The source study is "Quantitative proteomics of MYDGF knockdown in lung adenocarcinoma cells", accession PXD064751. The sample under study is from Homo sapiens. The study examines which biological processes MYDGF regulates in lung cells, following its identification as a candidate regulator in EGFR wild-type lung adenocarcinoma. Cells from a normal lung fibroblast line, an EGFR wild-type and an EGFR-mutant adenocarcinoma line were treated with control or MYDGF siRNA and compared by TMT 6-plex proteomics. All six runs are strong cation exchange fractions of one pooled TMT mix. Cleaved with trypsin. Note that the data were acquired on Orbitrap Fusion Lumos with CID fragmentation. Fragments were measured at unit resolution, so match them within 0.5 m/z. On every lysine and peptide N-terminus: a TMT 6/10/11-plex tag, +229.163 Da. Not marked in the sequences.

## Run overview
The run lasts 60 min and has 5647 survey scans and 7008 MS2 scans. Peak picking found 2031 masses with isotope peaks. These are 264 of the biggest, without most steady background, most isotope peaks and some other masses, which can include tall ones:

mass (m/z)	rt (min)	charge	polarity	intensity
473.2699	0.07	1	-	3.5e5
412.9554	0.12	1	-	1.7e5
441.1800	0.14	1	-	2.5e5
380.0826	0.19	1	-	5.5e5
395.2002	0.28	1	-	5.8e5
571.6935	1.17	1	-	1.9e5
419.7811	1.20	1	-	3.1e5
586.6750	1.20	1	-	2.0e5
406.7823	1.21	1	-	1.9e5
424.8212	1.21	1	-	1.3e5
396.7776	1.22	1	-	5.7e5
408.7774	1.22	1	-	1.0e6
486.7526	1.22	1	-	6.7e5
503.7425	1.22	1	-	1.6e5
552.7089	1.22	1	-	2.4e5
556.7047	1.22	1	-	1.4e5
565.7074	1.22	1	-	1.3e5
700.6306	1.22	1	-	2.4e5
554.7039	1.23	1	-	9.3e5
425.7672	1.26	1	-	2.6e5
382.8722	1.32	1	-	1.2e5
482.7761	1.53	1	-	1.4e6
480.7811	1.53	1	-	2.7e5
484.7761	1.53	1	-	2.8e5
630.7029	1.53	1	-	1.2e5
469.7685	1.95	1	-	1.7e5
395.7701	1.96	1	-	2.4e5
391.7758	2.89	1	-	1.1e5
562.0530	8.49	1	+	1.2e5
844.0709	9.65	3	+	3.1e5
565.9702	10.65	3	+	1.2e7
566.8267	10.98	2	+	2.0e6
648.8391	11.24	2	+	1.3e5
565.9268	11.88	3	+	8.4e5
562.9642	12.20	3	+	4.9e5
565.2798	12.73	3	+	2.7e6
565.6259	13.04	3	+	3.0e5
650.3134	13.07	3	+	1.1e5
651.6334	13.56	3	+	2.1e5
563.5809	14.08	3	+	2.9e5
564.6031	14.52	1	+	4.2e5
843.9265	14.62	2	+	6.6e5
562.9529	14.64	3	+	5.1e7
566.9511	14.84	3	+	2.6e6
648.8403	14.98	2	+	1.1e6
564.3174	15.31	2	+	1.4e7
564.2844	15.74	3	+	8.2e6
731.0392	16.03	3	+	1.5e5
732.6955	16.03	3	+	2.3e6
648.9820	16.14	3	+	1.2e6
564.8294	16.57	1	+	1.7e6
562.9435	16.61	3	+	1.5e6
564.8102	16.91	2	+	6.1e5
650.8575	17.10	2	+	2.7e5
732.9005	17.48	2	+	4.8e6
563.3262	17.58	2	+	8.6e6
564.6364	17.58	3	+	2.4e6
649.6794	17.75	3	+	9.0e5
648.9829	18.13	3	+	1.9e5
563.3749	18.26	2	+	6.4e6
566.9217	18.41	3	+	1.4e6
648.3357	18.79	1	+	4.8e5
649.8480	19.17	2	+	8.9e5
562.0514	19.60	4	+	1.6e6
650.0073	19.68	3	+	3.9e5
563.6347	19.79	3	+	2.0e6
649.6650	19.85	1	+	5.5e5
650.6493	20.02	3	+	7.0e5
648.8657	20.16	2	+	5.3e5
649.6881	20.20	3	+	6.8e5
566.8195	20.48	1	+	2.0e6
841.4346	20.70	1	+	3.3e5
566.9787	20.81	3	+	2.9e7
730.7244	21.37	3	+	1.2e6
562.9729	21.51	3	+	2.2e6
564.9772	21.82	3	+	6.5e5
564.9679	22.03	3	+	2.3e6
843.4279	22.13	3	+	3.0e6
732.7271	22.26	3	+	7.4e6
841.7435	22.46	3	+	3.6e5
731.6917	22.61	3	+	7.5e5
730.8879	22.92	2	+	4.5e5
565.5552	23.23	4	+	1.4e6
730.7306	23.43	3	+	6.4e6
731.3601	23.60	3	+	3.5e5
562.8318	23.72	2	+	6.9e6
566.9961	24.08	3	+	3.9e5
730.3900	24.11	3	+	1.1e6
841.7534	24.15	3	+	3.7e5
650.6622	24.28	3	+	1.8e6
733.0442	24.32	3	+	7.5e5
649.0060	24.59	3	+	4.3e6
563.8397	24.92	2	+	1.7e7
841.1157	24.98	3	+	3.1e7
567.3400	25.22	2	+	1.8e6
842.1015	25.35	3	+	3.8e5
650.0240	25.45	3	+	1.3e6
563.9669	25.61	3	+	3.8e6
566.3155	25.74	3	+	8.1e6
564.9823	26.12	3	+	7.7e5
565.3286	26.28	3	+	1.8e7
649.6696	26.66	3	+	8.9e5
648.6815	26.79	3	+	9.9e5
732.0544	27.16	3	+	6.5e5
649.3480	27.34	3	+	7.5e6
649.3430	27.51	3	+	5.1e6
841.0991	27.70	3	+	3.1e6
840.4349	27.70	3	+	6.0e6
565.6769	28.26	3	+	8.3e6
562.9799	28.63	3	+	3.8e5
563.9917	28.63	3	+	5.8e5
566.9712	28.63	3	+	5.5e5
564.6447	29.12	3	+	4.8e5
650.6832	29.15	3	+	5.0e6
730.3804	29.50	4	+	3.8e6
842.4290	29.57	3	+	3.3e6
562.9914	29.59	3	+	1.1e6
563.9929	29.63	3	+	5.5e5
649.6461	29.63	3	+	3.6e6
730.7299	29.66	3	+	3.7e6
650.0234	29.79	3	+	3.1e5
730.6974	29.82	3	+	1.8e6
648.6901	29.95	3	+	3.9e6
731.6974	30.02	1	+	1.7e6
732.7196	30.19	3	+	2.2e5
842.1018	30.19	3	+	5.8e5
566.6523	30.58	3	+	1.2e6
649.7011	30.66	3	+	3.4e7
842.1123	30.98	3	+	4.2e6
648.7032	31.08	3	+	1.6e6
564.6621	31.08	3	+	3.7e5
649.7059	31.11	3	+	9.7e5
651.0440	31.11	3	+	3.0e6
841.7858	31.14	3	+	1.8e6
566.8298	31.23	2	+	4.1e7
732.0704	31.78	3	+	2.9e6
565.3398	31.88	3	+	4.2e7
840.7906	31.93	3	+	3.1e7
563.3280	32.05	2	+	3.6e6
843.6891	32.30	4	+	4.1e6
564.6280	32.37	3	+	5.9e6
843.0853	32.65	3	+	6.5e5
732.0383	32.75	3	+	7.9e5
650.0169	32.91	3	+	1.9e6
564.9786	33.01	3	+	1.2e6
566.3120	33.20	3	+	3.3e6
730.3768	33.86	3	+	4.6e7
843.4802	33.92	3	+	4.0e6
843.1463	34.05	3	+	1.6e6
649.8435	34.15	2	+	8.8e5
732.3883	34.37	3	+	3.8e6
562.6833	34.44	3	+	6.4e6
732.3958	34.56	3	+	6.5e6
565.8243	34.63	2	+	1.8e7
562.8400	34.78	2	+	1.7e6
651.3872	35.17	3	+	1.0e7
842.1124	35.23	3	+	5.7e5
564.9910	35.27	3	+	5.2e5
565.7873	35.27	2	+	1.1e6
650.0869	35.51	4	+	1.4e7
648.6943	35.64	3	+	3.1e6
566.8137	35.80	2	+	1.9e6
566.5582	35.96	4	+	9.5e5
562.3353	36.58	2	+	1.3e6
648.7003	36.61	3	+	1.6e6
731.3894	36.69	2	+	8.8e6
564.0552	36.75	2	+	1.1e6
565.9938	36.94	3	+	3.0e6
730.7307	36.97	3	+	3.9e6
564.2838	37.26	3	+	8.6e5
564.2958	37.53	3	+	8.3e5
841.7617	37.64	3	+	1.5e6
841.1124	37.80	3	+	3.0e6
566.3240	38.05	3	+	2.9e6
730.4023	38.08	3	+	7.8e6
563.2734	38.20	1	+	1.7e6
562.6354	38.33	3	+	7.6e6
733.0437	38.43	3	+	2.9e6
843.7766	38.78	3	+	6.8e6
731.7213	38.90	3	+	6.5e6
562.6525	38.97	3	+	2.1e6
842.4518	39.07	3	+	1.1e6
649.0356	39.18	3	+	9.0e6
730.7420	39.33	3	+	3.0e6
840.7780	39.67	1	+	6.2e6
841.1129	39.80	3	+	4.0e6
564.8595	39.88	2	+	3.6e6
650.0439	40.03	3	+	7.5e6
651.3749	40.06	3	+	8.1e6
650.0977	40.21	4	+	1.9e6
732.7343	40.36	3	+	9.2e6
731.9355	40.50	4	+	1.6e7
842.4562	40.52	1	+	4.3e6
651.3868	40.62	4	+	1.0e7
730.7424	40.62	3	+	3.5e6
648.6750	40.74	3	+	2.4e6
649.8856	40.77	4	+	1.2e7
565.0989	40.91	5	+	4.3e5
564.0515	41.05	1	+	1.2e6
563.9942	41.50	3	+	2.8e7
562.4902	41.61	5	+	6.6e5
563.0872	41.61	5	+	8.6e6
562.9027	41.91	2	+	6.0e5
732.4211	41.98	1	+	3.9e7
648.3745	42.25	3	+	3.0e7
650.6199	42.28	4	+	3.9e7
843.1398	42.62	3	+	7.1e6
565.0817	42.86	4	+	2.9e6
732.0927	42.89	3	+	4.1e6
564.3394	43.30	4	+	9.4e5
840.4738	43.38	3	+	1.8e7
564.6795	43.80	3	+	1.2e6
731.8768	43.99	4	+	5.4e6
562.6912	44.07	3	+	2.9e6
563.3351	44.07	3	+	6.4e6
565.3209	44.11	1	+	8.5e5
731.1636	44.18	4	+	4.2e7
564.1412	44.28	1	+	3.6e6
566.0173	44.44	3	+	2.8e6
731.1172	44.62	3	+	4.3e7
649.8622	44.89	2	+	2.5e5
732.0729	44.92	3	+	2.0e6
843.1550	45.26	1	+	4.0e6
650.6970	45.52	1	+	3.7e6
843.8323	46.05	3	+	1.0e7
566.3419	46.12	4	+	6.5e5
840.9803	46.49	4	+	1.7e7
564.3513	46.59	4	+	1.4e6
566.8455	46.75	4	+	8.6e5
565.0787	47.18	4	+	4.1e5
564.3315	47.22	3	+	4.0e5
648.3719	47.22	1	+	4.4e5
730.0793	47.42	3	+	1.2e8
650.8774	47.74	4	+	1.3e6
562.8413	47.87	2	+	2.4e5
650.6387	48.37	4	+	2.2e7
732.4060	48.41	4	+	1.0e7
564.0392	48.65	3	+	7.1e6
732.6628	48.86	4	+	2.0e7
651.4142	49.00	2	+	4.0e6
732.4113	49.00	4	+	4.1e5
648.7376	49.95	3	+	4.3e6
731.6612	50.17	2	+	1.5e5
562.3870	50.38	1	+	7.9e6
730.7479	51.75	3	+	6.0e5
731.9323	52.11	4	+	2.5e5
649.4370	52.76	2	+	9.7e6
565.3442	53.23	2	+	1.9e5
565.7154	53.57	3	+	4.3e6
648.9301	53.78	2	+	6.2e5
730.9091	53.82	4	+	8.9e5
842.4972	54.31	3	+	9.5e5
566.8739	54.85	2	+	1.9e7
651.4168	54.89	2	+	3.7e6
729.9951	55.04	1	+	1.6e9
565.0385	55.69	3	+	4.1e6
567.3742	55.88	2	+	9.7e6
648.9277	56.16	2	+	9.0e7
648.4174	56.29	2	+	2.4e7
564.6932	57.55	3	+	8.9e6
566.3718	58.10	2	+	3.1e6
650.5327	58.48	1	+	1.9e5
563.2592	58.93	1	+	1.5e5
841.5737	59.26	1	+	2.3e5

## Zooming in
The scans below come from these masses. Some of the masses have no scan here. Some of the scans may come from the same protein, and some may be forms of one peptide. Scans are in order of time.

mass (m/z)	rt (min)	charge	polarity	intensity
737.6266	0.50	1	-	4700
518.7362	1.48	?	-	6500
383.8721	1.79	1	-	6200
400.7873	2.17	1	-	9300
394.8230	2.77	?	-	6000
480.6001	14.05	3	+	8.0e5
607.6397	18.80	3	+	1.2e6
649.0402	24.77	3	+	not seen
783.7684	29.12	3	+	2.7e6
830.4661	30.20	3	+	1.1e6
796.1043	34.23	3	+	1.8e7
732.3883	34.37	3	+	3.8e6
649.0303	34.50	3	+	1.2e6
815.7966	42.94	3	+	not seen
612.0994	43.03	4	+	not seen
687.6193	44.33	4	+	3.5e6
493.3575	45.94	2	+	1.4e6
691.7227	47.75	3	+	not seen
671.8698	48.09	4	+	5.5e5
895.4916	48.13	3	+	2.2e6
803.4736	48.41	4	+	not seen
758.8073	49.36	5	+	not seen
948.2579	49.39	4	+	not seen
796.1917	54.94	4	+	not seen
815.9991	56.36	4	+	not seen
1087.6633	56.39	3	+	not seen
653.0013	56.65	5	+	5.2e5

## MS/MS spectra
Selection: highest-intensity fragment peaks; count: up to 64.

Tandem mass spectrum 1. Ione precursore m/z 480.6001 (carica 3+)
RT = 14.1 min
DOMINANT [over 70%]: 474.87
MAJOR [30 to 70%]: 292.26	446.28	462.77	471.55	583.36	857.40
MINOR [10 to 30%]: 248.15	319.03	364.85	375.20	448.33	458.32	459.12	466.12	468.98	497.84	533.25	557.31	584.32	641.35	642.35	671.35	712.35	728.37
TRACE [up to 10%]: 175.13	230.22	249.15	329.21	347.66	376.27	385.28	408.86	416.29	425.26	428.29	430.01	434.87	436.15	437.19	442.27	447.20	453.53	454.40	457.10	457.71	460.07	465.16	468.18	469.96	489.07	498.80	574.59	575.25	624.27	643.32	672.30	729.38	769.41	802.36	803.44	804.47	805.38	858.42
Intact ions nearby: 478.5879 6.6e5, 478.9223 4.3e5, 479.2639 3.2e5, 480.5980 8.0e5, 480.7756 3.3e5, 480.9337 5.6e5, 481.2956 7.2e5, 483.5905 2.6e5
Call: VEVNGEHATVR - very high, 99%
Source protein: Tubulin-specific chaperone E (TBCE, Q15813)
Fragment ions:
y1: 175.13
y3: 375.20
y4: 446.28
y5: 583.36
y5²⁺: 292.26
y6: 712.35
y7: 769.41
y7²⁺: 385.28
y8²⁺: 442.27
b1: 329.21
b2: 458.32
b3: 557.31
b4: 671.35
b5: 728.37
b5²⁺: 364.85
b6: 857.40
b7²⁺: 497.84
b8²⁺: 533.25
y4-H2O: 428.29
precursor-H2O³⁺: 474.87
y4 13C: 447.20
y5 13C: 584.32
b4 13C: 672.30
b5 13C: 729.38
b6 13C: 858.42

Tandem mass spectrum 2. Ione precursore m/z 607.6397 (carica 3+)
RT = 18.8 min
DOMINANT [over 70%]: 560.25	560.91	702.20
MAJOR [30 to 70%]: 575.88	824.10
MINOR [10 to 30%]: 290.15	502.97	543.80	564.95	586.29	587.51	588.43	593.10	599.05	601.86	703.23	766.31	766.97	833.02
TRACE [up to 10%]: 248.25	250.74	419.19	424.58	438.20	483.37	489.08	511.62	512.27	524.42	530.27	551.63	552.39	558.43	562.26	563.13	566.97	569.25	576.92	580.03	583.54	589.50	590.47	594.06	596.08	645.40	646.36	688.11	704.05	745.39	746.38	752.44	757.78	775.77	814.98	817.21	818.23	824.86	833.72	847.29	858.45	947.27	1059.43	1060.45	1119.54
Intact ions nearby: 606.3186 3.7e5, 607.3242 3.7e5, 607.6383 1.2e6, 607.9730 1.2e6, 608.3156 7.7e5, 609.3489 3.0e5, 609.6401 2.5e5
Call: NRYVLEDGPEEDR - very high, 99%
Source protein: Tubulin-specific chaperone E (TBCE, Q15813)
Fragment ions:
y2: 290.15
y3: 419.19
y6: 702.20
y7: 817.21
y9: 1059.43
b6²⁺: 502.97
b7: 1119.54
b7²⁺: 560.25
b11²⁺: 766.31
b12²⁺: 824.10
b4-NH3: 745.39
b5-NH3: 858.45
precursor-H2O³⁺: 601.86
y6 13C: 703.23
y7 13C: 818.23

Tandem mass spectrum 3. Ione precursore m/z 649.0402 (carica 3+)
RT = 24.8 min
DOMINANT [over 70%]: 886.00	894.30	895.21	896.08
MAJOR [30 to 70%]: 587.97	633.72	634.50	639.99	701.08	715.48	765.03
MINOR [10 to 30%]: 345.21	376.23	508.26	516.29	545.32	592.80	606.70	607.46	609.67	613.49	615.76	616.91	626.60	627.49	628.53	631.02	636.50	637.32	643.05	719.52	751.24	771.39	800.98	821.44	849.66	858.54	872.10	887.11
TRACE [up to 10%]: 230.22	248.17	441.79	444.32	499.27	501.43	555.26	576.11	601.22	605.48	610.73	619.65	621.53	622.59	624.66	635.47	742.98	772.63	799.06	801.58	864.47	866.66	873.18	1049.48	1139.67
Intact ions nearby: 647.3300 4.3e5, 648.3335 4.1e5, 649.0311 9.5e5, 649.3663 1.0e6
Call: DVTPEATKEVIER - very high, 99%
Source protein: Gephyrin (GPHN, Q9NQX3)
Fragment ions:
y4: 516.29
y8²⁺: 587.97
y10²⁺: 701.08
y11²⁺: 751.24
y11³⁺: 501.43
y12²⁺: 800.98
b1: 345.21
b2: 444.32
b3: 545.32
b5: 771.39
b9²⁺: 715.48
b10²⁺: 765.03
b11²⁺: 821.44
b12²⁺: 886.00
y4-NH3: 499.27

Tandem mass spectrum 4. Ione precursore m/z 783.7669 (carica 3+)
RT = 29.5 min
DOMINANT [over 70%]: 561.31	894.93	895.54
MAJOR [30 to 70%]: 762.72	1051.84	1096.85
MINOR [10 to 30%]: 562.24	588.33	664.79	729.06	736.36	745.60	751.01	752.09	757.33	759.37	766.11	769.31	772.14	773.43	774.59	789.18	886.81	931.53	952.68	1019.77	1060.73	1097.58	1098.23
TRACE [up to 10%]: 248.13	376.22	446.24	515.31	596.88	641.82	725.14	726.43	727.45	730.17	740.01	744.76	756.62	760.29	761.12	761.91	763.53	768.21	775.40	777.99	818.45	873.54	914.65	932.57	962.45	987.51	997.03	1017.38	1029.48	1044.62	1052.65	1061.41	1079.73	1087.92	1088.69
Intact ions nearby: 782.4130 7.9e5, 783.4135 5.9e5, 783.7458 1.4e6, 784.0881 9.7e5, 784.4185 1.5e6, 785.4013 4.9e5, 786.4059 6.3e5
Call: SEDPDQQYLILNTARK - very high, 99%
Source protein: Vacuolar protein sorting-associated protein 35 (VPS35, Q96QK1)
Fragment ions:
y1: 376.22
y5: 818.45
y6: 931.53
y7: 1044.62
y10²⁺: 725.14
y11²⁺: 789.18
y13²⁺: 894.93
y14²⁺: 952.68
y15²⁺: 1017.38
b2: 446.24
b3: 561.31
b5: 773.43
b7: 1029.48
b8²⁺: 596.88
b15²⁺: 987.51
y6-NH3: 914.65
precursor-H2O³⁺: 777.99
b3 13C: 562.24
y6 13C: 932.57

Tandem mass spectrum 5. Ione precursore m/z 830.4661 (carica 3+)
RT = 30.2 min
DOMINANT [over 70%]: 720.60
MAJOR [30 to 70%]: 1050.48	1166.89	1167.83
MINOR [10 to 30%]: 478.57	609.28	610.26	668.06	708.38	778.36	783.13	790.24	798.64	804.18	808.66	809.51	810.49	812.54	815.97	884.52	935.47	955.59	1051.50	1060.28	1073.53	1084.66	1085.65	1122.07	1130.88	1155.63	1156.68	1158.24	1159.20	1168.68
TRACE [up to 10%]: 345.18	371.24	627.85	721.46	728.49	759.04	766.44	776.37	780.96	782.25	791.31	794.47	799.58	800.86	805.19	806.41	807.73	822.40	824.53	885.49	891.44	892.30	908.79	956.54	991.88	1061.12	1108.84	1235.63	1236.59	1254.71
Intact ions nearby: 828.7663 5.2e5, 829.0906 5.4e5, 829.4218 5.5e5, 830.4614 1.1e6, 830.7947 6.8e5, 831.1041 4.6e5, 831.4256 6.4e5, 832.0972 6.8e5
Call: DYTVNLDGQVAEAGVKPVR - very high, 99%
Source protein: Mediator of RNA polymerase II transcription subunit 26 (MED26, O95402)
Fragment ions:
y3: 371.24
y4: 728.49
y6: 884.52
y7: 955.59
y8: 1084.66
y9: 1155.63
y10: 1254.71
y12²⁺: 720.60
y15²⁺: 891.44
y17²⁺: 991.88
y18²⁺: 1073.53
b1: 345.18
b3: 609.28
b4: 708.38
b5: 822.40
b6: 935.47
b7: 1050.48
b9: 1235.63
b10²⁺: 668.06
b16²⁺: 1060.28
b17²⁺: 1108.84
b18²⁺: 1158.24
y5-H2O: 809.51
b12-H2O²⁺: 759.04
y10²⁺ or y16³⁺: 627.85
precursor-H2O³⁺: 824.53
y6 13C: 885.49
y7 13C: 956.54
b7 13C: 1051.50
y8 13C: 1085.65
y9 13C: 1156.68
b9 13C: 1236.59

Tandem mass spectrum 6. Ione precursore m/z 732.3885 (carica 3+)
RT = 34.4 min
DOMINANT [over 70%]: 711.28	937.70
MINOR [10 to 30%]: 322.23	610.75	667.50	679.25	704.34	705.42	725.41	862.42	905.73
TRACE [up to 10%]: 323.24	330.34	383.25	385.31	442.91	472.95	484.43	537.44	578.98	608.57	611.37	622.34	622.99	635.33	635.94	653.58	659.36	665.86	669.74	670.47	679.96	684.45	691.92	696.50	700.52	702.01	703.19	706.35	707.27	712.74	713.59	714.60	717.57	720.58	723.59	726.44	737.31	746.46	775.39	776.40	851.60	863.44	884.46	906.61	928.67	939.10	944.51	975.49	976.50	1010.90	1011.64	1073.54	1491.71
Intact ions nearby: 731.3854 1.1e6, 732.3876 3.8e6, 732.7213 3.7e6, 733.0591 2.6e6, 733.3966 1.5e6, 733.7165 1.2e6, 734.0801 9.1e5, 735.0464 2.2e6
Call: SRADLTAEM(ox)ISAPLGDFR - very high, 99%
Source protein: Cdc42 effector protein 4 (CDC42EP4, Q9H3Q1)
Fragment ions:
y2: 322.23
y6: 704.34
y7: 775.39
y8: 862.42
y9: 975.49
b4: 659.36
b4²⁺: 330.34
b7: 944.51
b8: 1073.54
b8²⁺: 537.44
b9²⁺: 610.75
b10²⁺: 667.50
b11²⁺: 711.28
b12: 1491.71
b12²⁺: 746.46
b14²⁺: 851.60
b16²⁺: 937.70
b11-H2O²⁺: 702.01
y7 13C: 776.40
y8 13C: 863.44
y9 13C: 976.50

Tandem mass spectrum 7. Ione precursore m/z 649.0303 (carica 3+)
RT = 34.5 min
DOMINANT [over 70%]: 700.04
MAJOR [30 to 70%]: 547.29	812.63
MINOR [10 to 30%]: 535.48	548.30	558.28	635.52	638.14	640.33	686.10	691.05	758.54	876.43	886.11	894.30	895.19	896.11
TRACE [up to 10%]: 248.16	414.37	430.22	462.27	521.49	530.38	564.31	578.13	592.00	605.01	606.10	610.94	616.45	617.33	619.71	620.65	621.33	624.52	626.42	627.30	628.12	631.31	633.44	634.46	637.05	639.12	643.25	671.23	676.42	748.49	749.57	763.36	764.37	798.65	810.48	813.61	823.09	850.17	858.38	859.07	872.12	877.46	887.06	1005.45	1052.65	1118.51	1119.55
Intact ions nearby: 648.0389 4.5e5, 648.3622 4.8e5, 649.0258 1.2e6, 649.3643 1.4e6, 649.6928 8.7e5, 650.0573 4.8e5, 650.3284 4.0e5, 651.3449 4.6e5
Call: AEQLRLELSEPQFR - very high, 99%
Source protein: Autophagy-related protein 2 homolog A (ATG2A, Q2TAZ0)
Fragment ions:
y4: 547.29
y5: 676.42
y6: 763.36
y7: 876.43
y8: 1005.45
y9: 1118.51
y10²⁺: 638.14
y12²⁺: 758.54
y13²⁺: 823.09
b2: 430.22
b3: 558.28
b4: 671.23
b5²⁺: 414.37
b7²⁺: 535.48
b8²⁺: 592.00
b9²⁺: 635.52
b10²⁺: 700.04
b11²⁺: 748.49
b12²⁺: 812.63
b13²⁺: 886.11
b5-NH3: 810.48
b9-H2O²⁺: 626.42
b10-H2O²⁺: 691.05
precursor-H2O³⁺: 643.25
y4 13C: 548.30
y6 13C: 764.37
y7 13C: 877.46
y9 13C: 1119.55

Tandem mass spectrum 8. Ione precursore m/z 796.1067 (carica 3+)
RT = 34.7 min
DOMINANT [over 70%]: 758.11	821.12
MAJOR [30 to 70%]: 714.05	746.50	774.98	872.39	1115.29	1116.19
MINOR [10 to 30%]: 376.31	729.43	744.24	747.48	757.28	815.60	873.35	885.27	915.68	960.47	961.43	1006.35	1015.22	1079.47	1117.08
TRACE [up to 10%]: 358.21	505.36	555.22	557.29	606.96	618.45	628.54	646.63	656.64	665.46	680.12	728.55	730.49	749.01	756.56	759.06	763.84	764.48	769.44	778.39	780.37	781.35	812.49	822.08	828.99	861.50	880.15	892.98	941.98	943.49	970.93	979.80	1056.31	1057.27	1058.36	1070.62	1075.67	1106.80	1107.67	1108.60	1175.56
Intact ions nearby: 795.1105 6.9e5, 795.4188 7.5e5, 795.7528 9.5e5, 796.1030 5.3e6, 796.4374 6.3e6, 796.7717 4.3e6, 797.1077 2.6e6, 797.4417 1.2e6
Call: QAQAEDALRVDVDQLEK - very high, 99%
Source protein: Centromere protein X (CENPX, A8MT69)
Fragment ions:
y1: 376.31
y2: 505.36
y3: 618.45
y4: 746.50
y5: 861.50
y6: 960.47
y7: 1075.67
y11²⁺: 758.11
y12²⁺: 815.60
y13²⁺: 880.15
y14²⁺: 915.68
y16²⁺: 1015.22
b3: 557.29
b5: 757.28
b6: 872.39
b9²⁺: 606.96
b11²⁺: 714.05
b13²⁺: 821.12
b14²⁺: 885.27
b15²⁺: 941.98
y4-H2O: 728.55
y4-NH3 or a5: 729.43
b7 or y6-NH3: 943.49
y4 13C: 747.48
b6 13C: 873.35
y6 13C: 961.43

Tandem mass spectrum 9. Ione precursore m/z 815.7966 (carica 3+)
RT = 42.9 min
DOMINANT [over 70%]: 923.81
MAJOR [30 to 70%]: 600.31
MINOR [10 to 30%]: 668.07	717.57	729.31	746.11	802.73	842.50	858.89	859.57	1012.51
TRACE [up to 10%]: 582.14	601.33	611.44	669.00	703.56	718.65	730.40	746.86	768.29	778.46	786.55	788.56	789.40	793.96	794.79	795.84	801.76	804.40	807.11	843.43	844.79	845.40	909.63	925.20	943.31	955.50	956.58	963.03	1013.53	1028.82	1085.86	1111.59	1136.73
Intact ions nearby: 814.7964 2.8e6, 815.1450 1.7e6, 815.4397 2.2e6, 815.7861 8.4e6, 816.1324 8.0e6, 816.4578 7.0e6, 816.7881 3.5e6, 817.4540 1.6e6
Call: HAAGVLAQEDLVGLLEPINTR - very high, 99%
Source protein: Putative hydroxypyruvate isomerase (HYI, Q5T013)
Fragment ions:
y5: 600.31
y6: 729.31
y7: 842.50
y8: 955.50
y9: 1012.51
b10²⁺: 611.44
b11²⁺: 668.07
b12²⁺: 717.57
b13²⁺: 746.11
b14²⁺: 802.73
b15²⁺: 858.89
b16²⁺: 923.81
b18²⁺: 1028.82
b19²⁺: 1085.86
y5 13C: 601.33
y6 13C: 730.40
y7 13C: 843.43
y8 13C: 956.58
y9 13C: 1013.53

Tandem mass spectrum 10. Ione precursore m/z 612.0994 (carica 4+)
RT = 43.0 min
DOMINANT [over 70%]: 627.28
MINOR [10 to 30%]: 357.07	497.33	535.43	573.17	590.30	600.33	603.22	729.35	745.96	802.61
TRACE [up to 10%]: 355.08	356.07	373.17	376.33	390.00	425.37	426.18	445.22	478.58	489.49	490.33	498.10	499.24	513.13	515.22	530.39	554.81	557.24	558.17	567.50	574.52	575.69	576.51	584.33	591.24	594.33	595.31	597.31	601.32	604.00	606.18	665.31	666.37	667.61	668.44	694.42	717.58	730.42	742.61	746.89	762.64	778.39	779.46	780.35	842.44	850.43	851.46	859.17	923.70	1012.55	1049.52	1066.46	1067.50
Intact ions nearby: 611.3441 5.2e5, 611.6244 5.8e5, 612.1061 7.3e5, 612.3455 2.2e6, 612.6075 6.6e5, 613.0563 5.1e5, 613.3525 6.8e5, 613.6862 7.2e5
The same neutral mass as scan 9, at another charge and at about the same time. The peaks in common include scan 9's b13²⁺, b14²⁺, y5, y6, y7 and y9.
Call: HAAGVLAQEDLVGLLEPINTR - very high, 99%
Source protein: Putative hydroxypyruvate isomerase (HYI, Q5T013)
Fragment ions:
y5: 600.33
y6: 729.35
y7: 842.44
y9: 1012.55
b5: 665.31
b6: 778.39
b13²⁺: 745.96
b14²⁺: 802.61
y5 13C: 601.32
y6 13C: 730.42

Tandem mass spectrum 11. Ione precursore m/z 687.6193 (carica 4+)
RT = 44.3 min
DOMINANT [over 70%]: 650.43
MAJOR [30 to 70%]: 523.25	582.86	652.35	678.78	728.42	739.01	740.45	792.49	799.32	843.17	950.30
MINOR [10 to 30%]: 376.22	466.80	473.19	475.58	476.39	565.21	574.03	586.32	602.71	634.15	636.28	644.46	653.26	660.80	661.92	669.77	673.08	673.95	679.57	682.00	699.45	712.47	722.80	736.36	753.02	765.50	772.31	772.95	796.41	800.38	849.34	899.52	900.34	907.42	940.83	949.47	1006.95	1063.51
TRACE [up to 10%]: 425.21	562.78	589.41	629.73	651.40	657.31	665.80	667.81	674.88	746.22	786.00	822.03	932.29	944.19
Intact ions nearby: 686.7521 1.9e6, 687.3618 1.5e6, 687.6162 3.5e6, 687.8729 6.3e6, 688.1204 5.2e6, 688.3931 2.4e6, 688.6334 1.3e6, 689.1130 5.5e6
Call: STGNFLTLTQAIDKFSADGM(ox)R - very high, 99%
Source protein: Leucine--tRNA ligase, cytoplasmic (LARS1, Q9P2J5)
Fragment ions:
y5: 565.21
y6: 652.35
y7: 799.32
y11²⁺: 728.42
y12²⁺: 792.49
y13²⁺: 843.17
y14²⁺: 899.52
b4: 589.41
b5: 736.36
b6: 849.34
b8: 1063.51
b12²⁺: 739.01
b13²⁺: 796.41
y15²⁺ or b7: 950.30
y6 13C: 653.26
y7 13C: 800.38

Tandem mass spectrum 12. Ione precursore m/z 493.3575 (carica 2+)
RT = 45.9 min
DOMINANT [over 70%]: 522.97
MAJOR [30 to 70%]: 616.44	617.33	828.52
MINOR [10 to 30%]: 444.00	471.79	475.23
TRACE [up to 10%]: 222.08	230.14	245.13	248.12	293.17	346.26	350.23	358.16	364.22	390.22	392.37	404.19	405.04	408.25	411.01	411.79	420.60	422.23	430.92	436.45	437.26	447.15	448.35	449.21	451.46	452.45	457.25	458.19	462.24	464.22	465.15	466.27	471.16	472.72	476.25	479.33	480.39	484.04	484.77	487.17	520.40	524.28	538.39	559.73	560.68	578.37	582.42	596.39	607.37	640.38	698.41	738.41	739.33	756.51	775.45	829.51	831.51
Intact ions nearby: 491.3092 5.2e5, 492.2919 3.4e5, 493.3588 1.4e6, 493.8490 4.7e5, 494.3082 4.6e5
Call: none found

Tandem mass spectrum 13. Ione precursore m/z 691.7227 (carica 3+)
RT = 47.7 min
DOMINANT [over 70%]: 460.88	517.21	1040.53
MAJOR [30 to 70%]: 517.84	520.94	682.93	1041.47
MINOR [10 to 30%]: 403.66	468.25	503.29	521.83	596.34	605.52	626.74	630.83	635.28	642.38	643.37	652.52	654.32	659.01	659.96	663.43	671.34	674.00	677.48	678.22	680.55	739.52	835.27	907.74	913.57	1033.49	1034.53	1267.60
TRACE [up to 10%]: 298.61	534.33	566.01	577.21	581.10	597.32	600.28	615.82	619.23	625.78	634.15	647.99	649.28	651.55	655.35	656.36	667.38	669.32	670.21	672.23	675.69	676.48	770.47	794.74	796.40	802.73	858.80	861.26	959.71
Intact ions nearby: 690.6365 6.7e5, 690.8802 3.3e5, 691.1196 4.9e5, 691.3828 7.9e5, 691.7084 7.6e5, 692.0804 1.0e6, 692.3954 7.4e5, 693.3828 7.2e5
Call: THQPINIPFFDVFLR - very high, 99%
Source protein: Cullin-7 (CUL7, Q14999) (or a close relative)
Fragment ions:
y4: 534.33
y5: 649.28
y6: 796.40
y8: 1040.53
y8²⁺: 520.94
y9²⁺: 577.21
y10: 1267.60
y12²⁺: 739.52
b2: 468.25
b3: 596.34
b3²⁺: 298.61
b5²⁺: 403.66
b6²⁺: 460.88
b7: 1033.49
b7²⁺: 517.21
b8²⁺: 566.01
b11²⁺: 770.47
b3 13C: 597.32
b7 13C: 1034.53
y8 13C: 1041.47

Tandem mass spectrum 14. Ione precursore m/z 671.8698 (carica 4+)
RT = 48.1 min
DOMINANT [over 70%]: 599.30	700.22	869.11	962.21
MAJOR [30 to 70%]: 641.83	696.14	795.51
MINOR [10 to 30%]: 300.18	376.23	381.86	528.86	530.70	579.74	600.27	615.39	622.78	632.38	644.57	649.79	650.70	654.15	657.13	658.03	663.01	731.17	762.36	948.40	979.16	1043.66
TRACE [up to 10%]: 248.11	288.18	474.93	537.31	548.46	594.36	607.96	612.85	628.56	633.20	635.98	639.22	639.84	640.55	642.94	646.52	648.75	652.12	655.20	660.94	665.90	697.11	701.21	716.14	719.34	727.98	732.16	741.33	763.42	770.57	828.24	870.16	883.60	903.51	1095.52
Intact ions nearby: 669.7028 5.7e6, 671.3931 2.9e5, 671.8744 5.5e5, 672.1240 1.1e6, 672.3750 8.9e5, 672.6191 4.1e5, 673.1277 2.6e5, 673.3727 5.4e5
Call: LDQLKQEFEFWYPVDLR - very high, 99%
Source protein: Leucine--tRNA ligase, cytoplasmic (LARS1, Q9P2J5)
Fragment ions:
y2: 288.18
y5: 599.30
y5²⁺: 300.18
y6: 762.36
y6²⁺: 381.86
y7: 948.40
y7²⁺: 474.93
y8: 1095.52
y8²⁺: 548.46
y9²⁺: 612.85
y13³⁺: 663.01
b5²⁺: 528.86
b8²⁺: 731.17
b9²⁺: 795.51
b10²⁺: 869.11
b11²⁺: 962.21
b12²⁺: 1043.66
y5 13C: 600.27
y6 13C: 763.42

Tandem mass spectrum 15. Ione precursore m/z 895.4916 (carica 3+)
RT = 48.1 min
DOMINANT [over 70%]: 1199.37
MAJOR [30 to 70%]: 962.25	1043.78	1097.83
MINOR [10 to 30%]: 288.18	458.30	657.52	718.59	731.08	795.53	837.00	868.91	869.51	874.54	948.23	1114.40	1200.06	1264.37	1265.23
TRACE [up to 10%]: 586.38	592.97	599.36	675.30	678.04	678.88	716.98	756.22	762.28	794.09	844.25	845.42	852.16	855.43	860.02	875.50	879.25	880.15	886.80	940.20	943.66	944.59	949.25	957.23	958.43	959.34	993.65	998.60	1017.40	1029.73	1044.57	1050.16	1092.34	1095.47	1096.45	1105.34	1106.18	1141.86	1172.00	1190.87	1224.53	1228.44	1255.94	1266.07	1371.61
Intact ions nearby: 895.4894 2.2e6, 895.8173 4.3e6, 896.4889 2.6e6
The same neutral mass as scan 14, in a different charge state and at about the same time. Recurring here: that scan's b10²⁺, b11²⁺, b12²⁺, y2, y5, y6, y7 and y8.
Call: LDQLKQEFEFWYPVDLR - very high, 99%
Source protein: Leucine--tRNA ligase, cytoplasmic (LARS1, Q9P2J5)
Fragment ions:
y2: 288.18
y5: 599.36
y6: 762.28
y7: 948.23
y8: 1095.47
y9: 1224.53
y10: 1371.61
y13²⁺: 993.65
y14²⁺: 1050.16
y15²⁺: 1114.40
b2: 458.30
b3: 586.38
b6²⁺: 592.97
b7²⁺: 657.52
b8²⁺: 731.08
b9²⁺: 795.53
b10²⁺: 868.91
b11²⁺: 962.25
b12²⁺: 1043.78
b15²⁺: 1199.37
y7 13C: 949.25
y8 13C: 1096.45

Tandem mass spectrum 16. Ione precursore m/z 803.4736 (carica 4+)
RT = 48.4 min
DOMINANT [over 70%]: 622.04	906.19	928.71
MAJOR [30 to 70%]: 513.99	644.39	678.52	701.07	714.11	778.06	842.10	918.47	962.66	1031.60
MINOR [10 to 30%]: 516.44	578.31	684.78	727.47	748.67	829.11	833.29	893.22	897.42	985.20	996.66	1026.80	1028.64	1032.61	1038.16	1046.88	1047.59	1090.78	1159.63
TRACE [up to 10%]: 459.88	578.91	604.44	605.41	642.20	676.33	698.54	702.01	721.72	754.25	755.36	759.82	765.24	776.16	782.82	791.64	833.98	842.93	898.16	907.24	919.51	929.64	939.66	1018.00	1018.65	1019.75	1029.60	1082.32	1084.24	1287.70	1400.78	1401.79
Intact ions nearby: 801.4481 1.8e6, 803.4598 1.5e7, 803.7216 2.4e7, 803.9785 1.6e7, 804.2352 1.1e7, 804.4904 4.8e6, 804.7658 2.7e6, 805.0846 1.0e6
Call: IYVAELIQQLQQQALSEPAVVQKR - very high, 99%
Source protein: Large ribosomal subunit protein bL28m (MRPL28, Q13084)
Fragment ions:
y7²⁺: 513.99
y8²⁺: 578.31
y9²⁺: 622.04
y10²⁺: 678.52
y11²⁺: 714.11
y12²⁺: 778.06
y13²⁺: 842.10
y14²⁺: 906.19
y14³⁺: 604.44
y15²⁺: 962.66
y16³⁺: 684.78
y17²⁺: 1090.78
y17³⁺: 727.47
b4: 676.33
b6: 918.47
b6²⁺: 459.88
b7: 1031.60
b7²⁺: 516.44
b8: 1159.63
b9: 1287.70
b9²⁺: 644.39
b10: 1400.78
b10²⁺: 701.07
b12²⁺: 829.11
b13²⁺: 893.22
b14²⁺: 928.71
b15²⁺: 985.20
b16²⁺: 1028.64
b16-H2O²⁺: 1019.75
b17-H2O²⁺: 1084.24
y16²⁺ or y7: 1026.80
b6 13C: 919.51
b7 13C: 1032.61
b10 13C: 1401.79

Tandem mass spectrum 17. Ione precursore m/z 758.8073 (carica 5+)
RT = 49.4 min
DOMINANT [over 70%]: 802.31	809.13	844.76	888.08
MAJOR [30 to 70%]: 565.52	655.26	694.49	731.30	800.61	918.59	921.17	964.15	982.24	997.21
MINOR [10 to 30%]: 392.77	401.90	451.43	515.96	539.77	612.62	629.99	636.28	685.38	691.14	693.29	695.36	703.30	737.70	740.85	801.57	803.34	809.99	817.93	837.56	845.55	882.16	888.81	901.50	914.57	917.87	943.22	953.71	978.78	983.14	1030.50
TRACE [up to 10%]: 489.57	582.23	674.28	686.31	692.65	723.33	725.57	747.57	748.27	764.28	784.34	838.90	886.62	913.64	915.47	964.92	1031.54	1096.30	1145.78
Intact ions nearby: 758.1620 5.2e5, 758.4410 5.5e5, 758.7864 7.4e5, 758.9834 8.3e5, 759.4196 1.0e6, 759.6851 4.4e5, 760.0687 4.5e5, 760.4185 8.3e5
Call: AAETTVVEVEEIVDIGAFAPEDIHIPQIYVHR - high, 90%
Source protein: Succinyl-CoA:3-ketoacid coenzyme A transferase 1, mitochondrial (OXCT1, P55809)
Fragment ions:
y13²⁺: 809.13
y16²⁺: 953.71
y16³⁺: 636.28
y17²⁺: 982.24
y17³⁺: 655.26
y19²⁺: 1096.30
y19³⁺: 731.30
y20²⁺: 1145.78
y20³⁺: 764.28
y23³⁺: 888.08
y24³⁺: 921.17
y25³⁺: 964.15
y26³⁺: 997.21
b5: 703.30
b6: 802.31
b7: 901.50
b8: 1030.50
b16²⁺: 943.22
b17²⁺: 978.78
b6-H2O: 784.34
y22³⁺ or y14²⁺: 844.76
b6 13C: 803.34
b8 13C: 1031.54

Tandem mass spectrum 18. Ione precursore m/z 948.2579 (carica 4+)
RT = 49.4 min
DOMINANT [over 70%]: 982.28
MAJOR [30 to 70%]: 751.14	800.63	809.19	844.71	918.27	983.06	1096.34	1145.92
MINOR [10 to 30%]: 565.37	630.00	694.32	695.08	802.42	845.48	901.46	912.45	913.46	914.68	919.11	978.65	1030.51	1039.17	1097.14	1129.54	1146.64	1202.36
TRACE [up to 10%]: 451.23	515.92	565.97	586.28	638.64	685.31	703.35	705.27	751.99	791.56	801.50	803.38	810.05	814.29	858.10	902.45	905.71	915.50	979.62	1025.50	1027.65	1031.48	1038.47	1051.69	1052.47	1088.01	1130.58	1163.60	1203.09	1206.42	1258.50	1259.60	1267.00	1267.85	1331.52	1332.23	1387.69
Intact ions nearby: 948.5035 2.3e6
Same neutral mass as scan 17, in a different charge state and at about the same time. Shared peaks include that scan's b6, b7, b8, b17²⁺, y13²⁺, y17²⁺, y19²⁺ and y20²⁺.
Call: AAETTVVEVEEIVDIGAFAPEDIHIPQIYVHR - very high, 99%
Source protein: Succinyl-CoA:3-ketoacid coenzyme A transferase 1, mitochondrial (OXCT1, P55809)
Fragment ions:
y7: 912.45
y8: 1025.50
y13²⁺: 809.19
y15²⁺: 918.27
y17²⁺: 982.28
y18²⁺: 1038.47
y19²⁺: 1096.34
y20²⁺: 1145.92
y21²⁺: 1202.36
y22²⁺: 1267.00
b5: 703.35
b6: 802.42
b7: 901.46
b8: 1030.51
b8²⁺: 515.92
b9: 1129.54
b9²⁺: 565.37
b11: 1387.69
b11²⁺: 694.32
b12²⁺: 751.14
b13²⁺: 800.63
b17²⁺: 978.65
b5-H2O: 685.31
y22³⁺ or y14²⁺: 844.71
b6 13C: 803.38
b7 13C: 902.45
b8 13C: 1031.48
b9 13C: 1130.58

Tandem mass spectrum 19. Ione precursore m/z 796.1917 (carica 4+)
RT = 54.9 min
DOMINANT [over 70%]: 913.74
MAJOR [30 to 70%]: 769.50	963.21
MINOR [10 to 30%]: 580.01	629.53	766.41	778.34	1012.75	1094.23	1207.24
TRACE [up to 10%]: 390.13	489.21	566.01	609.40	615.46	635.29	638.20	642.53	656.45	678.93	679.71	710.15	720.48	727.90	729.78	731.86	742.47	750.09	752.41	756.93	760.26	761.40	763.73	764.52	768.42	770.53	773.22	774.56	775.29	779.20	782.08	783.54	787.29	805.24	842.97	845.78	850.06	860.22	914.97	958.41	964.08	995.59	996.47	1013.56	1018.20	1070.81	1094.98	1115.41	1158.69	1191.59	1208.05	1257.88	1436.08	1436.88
Call: LLSLLPEYVVPYMIHLLAHDPDFTR - high, 90%
Source protein: Sister chromatid cohesion protein PDS5 homolog A (PDS5A, Q29RF7)
Fragment ions:
y5: 635.29
y8: 958.41
y15²⁺: 913.74
y16²⁺: 963.21
y17²⁺: 1012.75
y18²⁺: 1094.23
y20²⁺: 1207.24
b4: 656.45
b5: 769.50
b7: 995.59
b8²⁺: 580.01
b9: 1257.88
b9²⁺: 629.53
b5 13C: 770.53

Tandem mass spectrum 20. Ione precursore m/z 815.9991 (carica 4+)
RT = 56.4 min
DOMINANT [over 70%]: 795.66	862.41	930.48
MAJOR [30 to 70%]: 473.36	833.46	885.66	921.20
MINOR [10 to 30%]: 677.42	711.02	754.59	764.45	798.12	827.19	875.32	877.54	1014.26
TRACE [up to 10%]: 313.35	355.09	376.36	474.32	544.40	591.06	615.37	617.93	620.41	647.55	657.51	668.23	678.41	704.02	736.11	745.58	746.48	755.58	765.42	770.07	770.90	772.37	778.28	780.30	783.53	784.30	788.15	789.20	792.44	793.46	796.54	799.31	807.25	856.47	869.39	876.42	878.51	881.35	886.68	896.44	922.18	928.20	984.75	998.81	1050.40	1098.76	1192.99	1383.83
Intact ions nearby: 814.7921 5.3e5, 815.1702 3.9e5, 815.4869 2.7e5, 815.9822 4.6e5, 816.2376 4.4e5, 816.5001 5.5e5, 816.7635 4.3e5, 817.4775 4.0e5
Call: LLIVSNPVDILTYVAWKISGFPK - very high, 99%
Source protein: L-lactate dehydrogenase A chain (LDHA, P00338)
Fragment ions:
y1: 376.36
y2: 473.36
y3: 620.41
y4: 677.42
y5: 764.45
y6: 877.54
y7²⁺: 617.93
y8²⁺: 711.02
y12²⁺: 928.20
y13²⁺: 984.75
y15²⁺: 1098.76
y17³⁺: 798.12
b10²⁺: 647.55
b11²⁺: 704.02
b12²⁺: 754.59
b14²⁺: 885.66
b15²⁺: 921.20
b16²⁺: 1014.26
b12-H2O²⁺: 745.58
b13-H2O²⁺: 827.19
y2 13C: 474.32
y4 13C: 678.41
y5 13C: 765.42
y6 13C: 878.51

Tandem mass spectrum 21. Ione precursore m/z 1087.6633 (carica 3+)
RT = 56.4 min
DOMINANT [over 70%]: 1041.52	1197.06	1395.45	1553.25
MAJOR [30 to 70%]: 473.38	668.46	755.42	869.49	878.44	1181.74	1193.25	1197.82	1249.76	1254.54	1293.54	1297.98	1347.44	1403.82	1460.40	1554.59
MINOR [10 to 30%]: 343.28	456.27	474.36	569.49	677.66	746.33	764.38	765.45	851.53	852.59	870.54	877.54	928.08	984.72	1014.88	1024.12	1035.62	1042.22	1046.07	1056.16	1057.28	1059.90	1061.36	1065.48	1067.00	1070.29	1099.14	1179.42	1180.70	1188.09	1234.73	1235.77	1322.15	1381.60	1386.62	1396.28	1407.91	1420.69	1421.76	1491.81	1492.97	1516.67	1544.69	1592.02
The same neutral mass as scan 20, at another charge and at about the same time. Recurring here: that scan's y2, y5, y12²⁺, y13²⁺ and y15²⁺.
Call: LLIVSNPVDILTYVAWKISGFPK - very high, 99%
Source protein: L-lactate dehydrogenase A chain (LDHA, P00338)
Fragment ions:
y2: 473.38
y5: 764.38
y7: 1234.73
y8: 1420.69
y9: 1491.81
y12²⁺: 928.08
y13²⁺: 984.72
y14²⁺: 1041.52
y15²⁺: 1099.14
y17²⁺: 1197.06
b1: 343.28
b2: 456.27
b3: 569.49
b4: 668.46
b5: 755.42
b6: 869.49
b8: 1065.48
b9: 1180.70
b18²⁺: 1249.76
b6-H2O: 851.53
y5-H2O or y9²⁺: 746.33
y6 or y11²⁺: 877.54
y2 13C: 474.36
y5 13C: 765.45
b6 13C: 870.54
y7 13C: 1235.77
y8 13C: 1421.76
y9 13C: 1492.97

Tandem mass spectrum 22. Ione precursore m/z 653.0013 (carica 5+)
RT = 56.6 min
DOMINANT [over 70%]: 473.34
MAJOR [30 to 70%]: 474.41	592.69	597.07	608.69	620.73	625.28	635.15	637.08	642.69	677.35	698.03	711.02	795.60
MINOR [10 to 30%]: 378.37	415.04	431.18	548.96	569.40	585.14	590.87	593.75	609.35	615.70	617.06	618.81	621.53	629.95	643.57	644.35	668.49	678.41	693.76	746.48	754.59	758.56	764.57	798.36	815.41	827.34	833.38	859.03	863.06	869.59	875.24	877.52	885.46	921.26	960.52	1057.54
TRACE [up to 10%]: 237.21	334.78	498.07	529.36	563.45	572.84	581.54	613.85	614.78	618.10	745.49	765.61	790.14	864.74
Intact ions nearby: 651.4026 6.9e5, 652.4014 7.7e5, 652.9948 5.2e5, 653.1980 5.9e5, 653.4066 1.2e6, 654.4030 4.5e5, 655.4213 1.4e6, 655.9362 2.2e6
Same neutral mass as scan 21, in a different charge state and at about the same time. The peaks in common include that scan's b3, b4, b6, y2 and y5.
Call: LLIVSNPVDILTYVAWKISGFPK - very high, 99%
Source protein: L-lactate dehydrogenase A chain (LDHA, P00338)
Fragment ions:
y2: 473.34
y2²⁺: 237.21
y4: 677.35
y5: 764.57
y6: 877.52
y8²⁺: 711.02
b3: 569.40
b4: 668.49
b6: 869.59
b12²⁺: 754.59
b14²⁺: 885.46
b15²⁺: 921.26
b12-H2O²⁺: 745.49
y5-H2O or y9²⁺: 746.48
y2 13C: 474.41
y4 13C: 678.41
y5 13C: 765.61

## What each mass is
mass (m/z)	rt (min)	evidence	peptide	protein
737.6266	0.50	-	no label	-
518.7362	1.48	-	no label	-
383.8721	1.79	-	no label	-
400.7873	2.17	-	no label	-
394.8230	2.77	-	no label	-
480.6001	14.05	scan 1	VEVNGEHATVR	TBCE
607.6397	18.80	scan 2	NRYVLEDGPEEDR	TBCE
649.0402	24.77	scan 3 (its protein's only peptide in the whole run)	DVTPEATKEVIER	GPHN (rests on one peptide)
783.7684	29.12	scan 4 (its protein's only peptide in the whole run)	SEDPDQQYLILNTARK	VPS35 (rests on one peptide)
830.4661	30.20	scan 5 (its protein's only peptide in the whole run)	DYTVNLDGQVAEAGVKPVR	MED26 (rests on one peptide)
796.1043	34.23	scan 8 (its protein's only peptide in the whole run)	QAQAEDALRVDVDQLEK	CENPX (rests on one peptide)
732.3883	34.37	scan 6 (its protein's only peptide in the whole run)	SRADLTAEM(ox)ISAPLGDFR	CDC42EP4 (rests on one peptide)
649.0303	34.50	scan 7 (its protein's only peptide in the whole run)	AEQLRLELSEPQFR	ATG2A (rests on one peptide)
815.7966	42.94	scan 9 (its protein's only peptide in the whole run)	HAAGVLAQEDLVGLLEPINTR	HYI (rests on one peptide)
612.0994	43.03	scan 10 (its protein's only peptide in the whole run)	HAAGVLAQEDLVGLLEPINTR	HYI (rests on one peptide)
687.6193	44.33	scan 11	STGNFLTLTQAIDKFSADGM(ox)R	LARS1
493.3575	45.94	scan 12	no label	-
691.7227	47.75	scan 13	THQPINIPFFDVFLR	CUL7 (or a close relative)
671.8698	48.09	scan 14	LDQLKQEFEFWYPVDLR	LARS1
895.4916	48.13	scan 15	LDQLKQEFEFWYPVDLR	LARS1
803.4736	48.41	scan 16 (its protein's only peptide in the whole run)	IYVAELIQQLQQQALSEPAVVQKR	MRPL28 (rests on one peptide)
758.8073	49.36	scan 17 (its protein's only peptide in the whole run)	AAETTVVEVEEIVDIGAFAPEDIHIPQIYVHR	OXCT1 (rests on one peptide)
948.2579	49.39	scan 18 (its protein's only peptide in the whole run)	AAETTVVEVEEIVDIGAFAPEDIHIPQIYVHR	OXCT1 (rests on one peptide)
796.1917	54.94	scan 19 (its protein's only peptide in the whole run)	LLSLLPEYVVPYMIHLLAHDPDFTR	PDS5A (rests on one peptide)
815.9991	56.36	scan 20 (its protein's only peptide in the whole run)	LLIVSNPVDILTYVAWKISGFPK	LDHA (rests on one peptide)
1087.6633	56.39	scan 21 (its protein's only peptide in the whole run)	LLIVSNPVDILTYVAWKISGFPK	LDHA (rests on one peptide)
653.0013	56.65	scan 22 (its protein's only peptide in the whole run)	LLIVSNPVDILTYVAWKISGFPK	LDHA (rests on one peptide)

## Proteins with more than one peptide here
- Scans 1 and 2: 2 peptides of Tubulin-specific chaperone E (TBCE, Q15813). These scans cover residues 14-24 and 87-99 of its 527 residues.
- Scans 11, 14 and 15: 2 peptides of Leucine--tRNA ligase, cytoplasmic (LARS1, Q9P2J5). These scans cover residues 655-671 and 720-740 of its 1176 residues.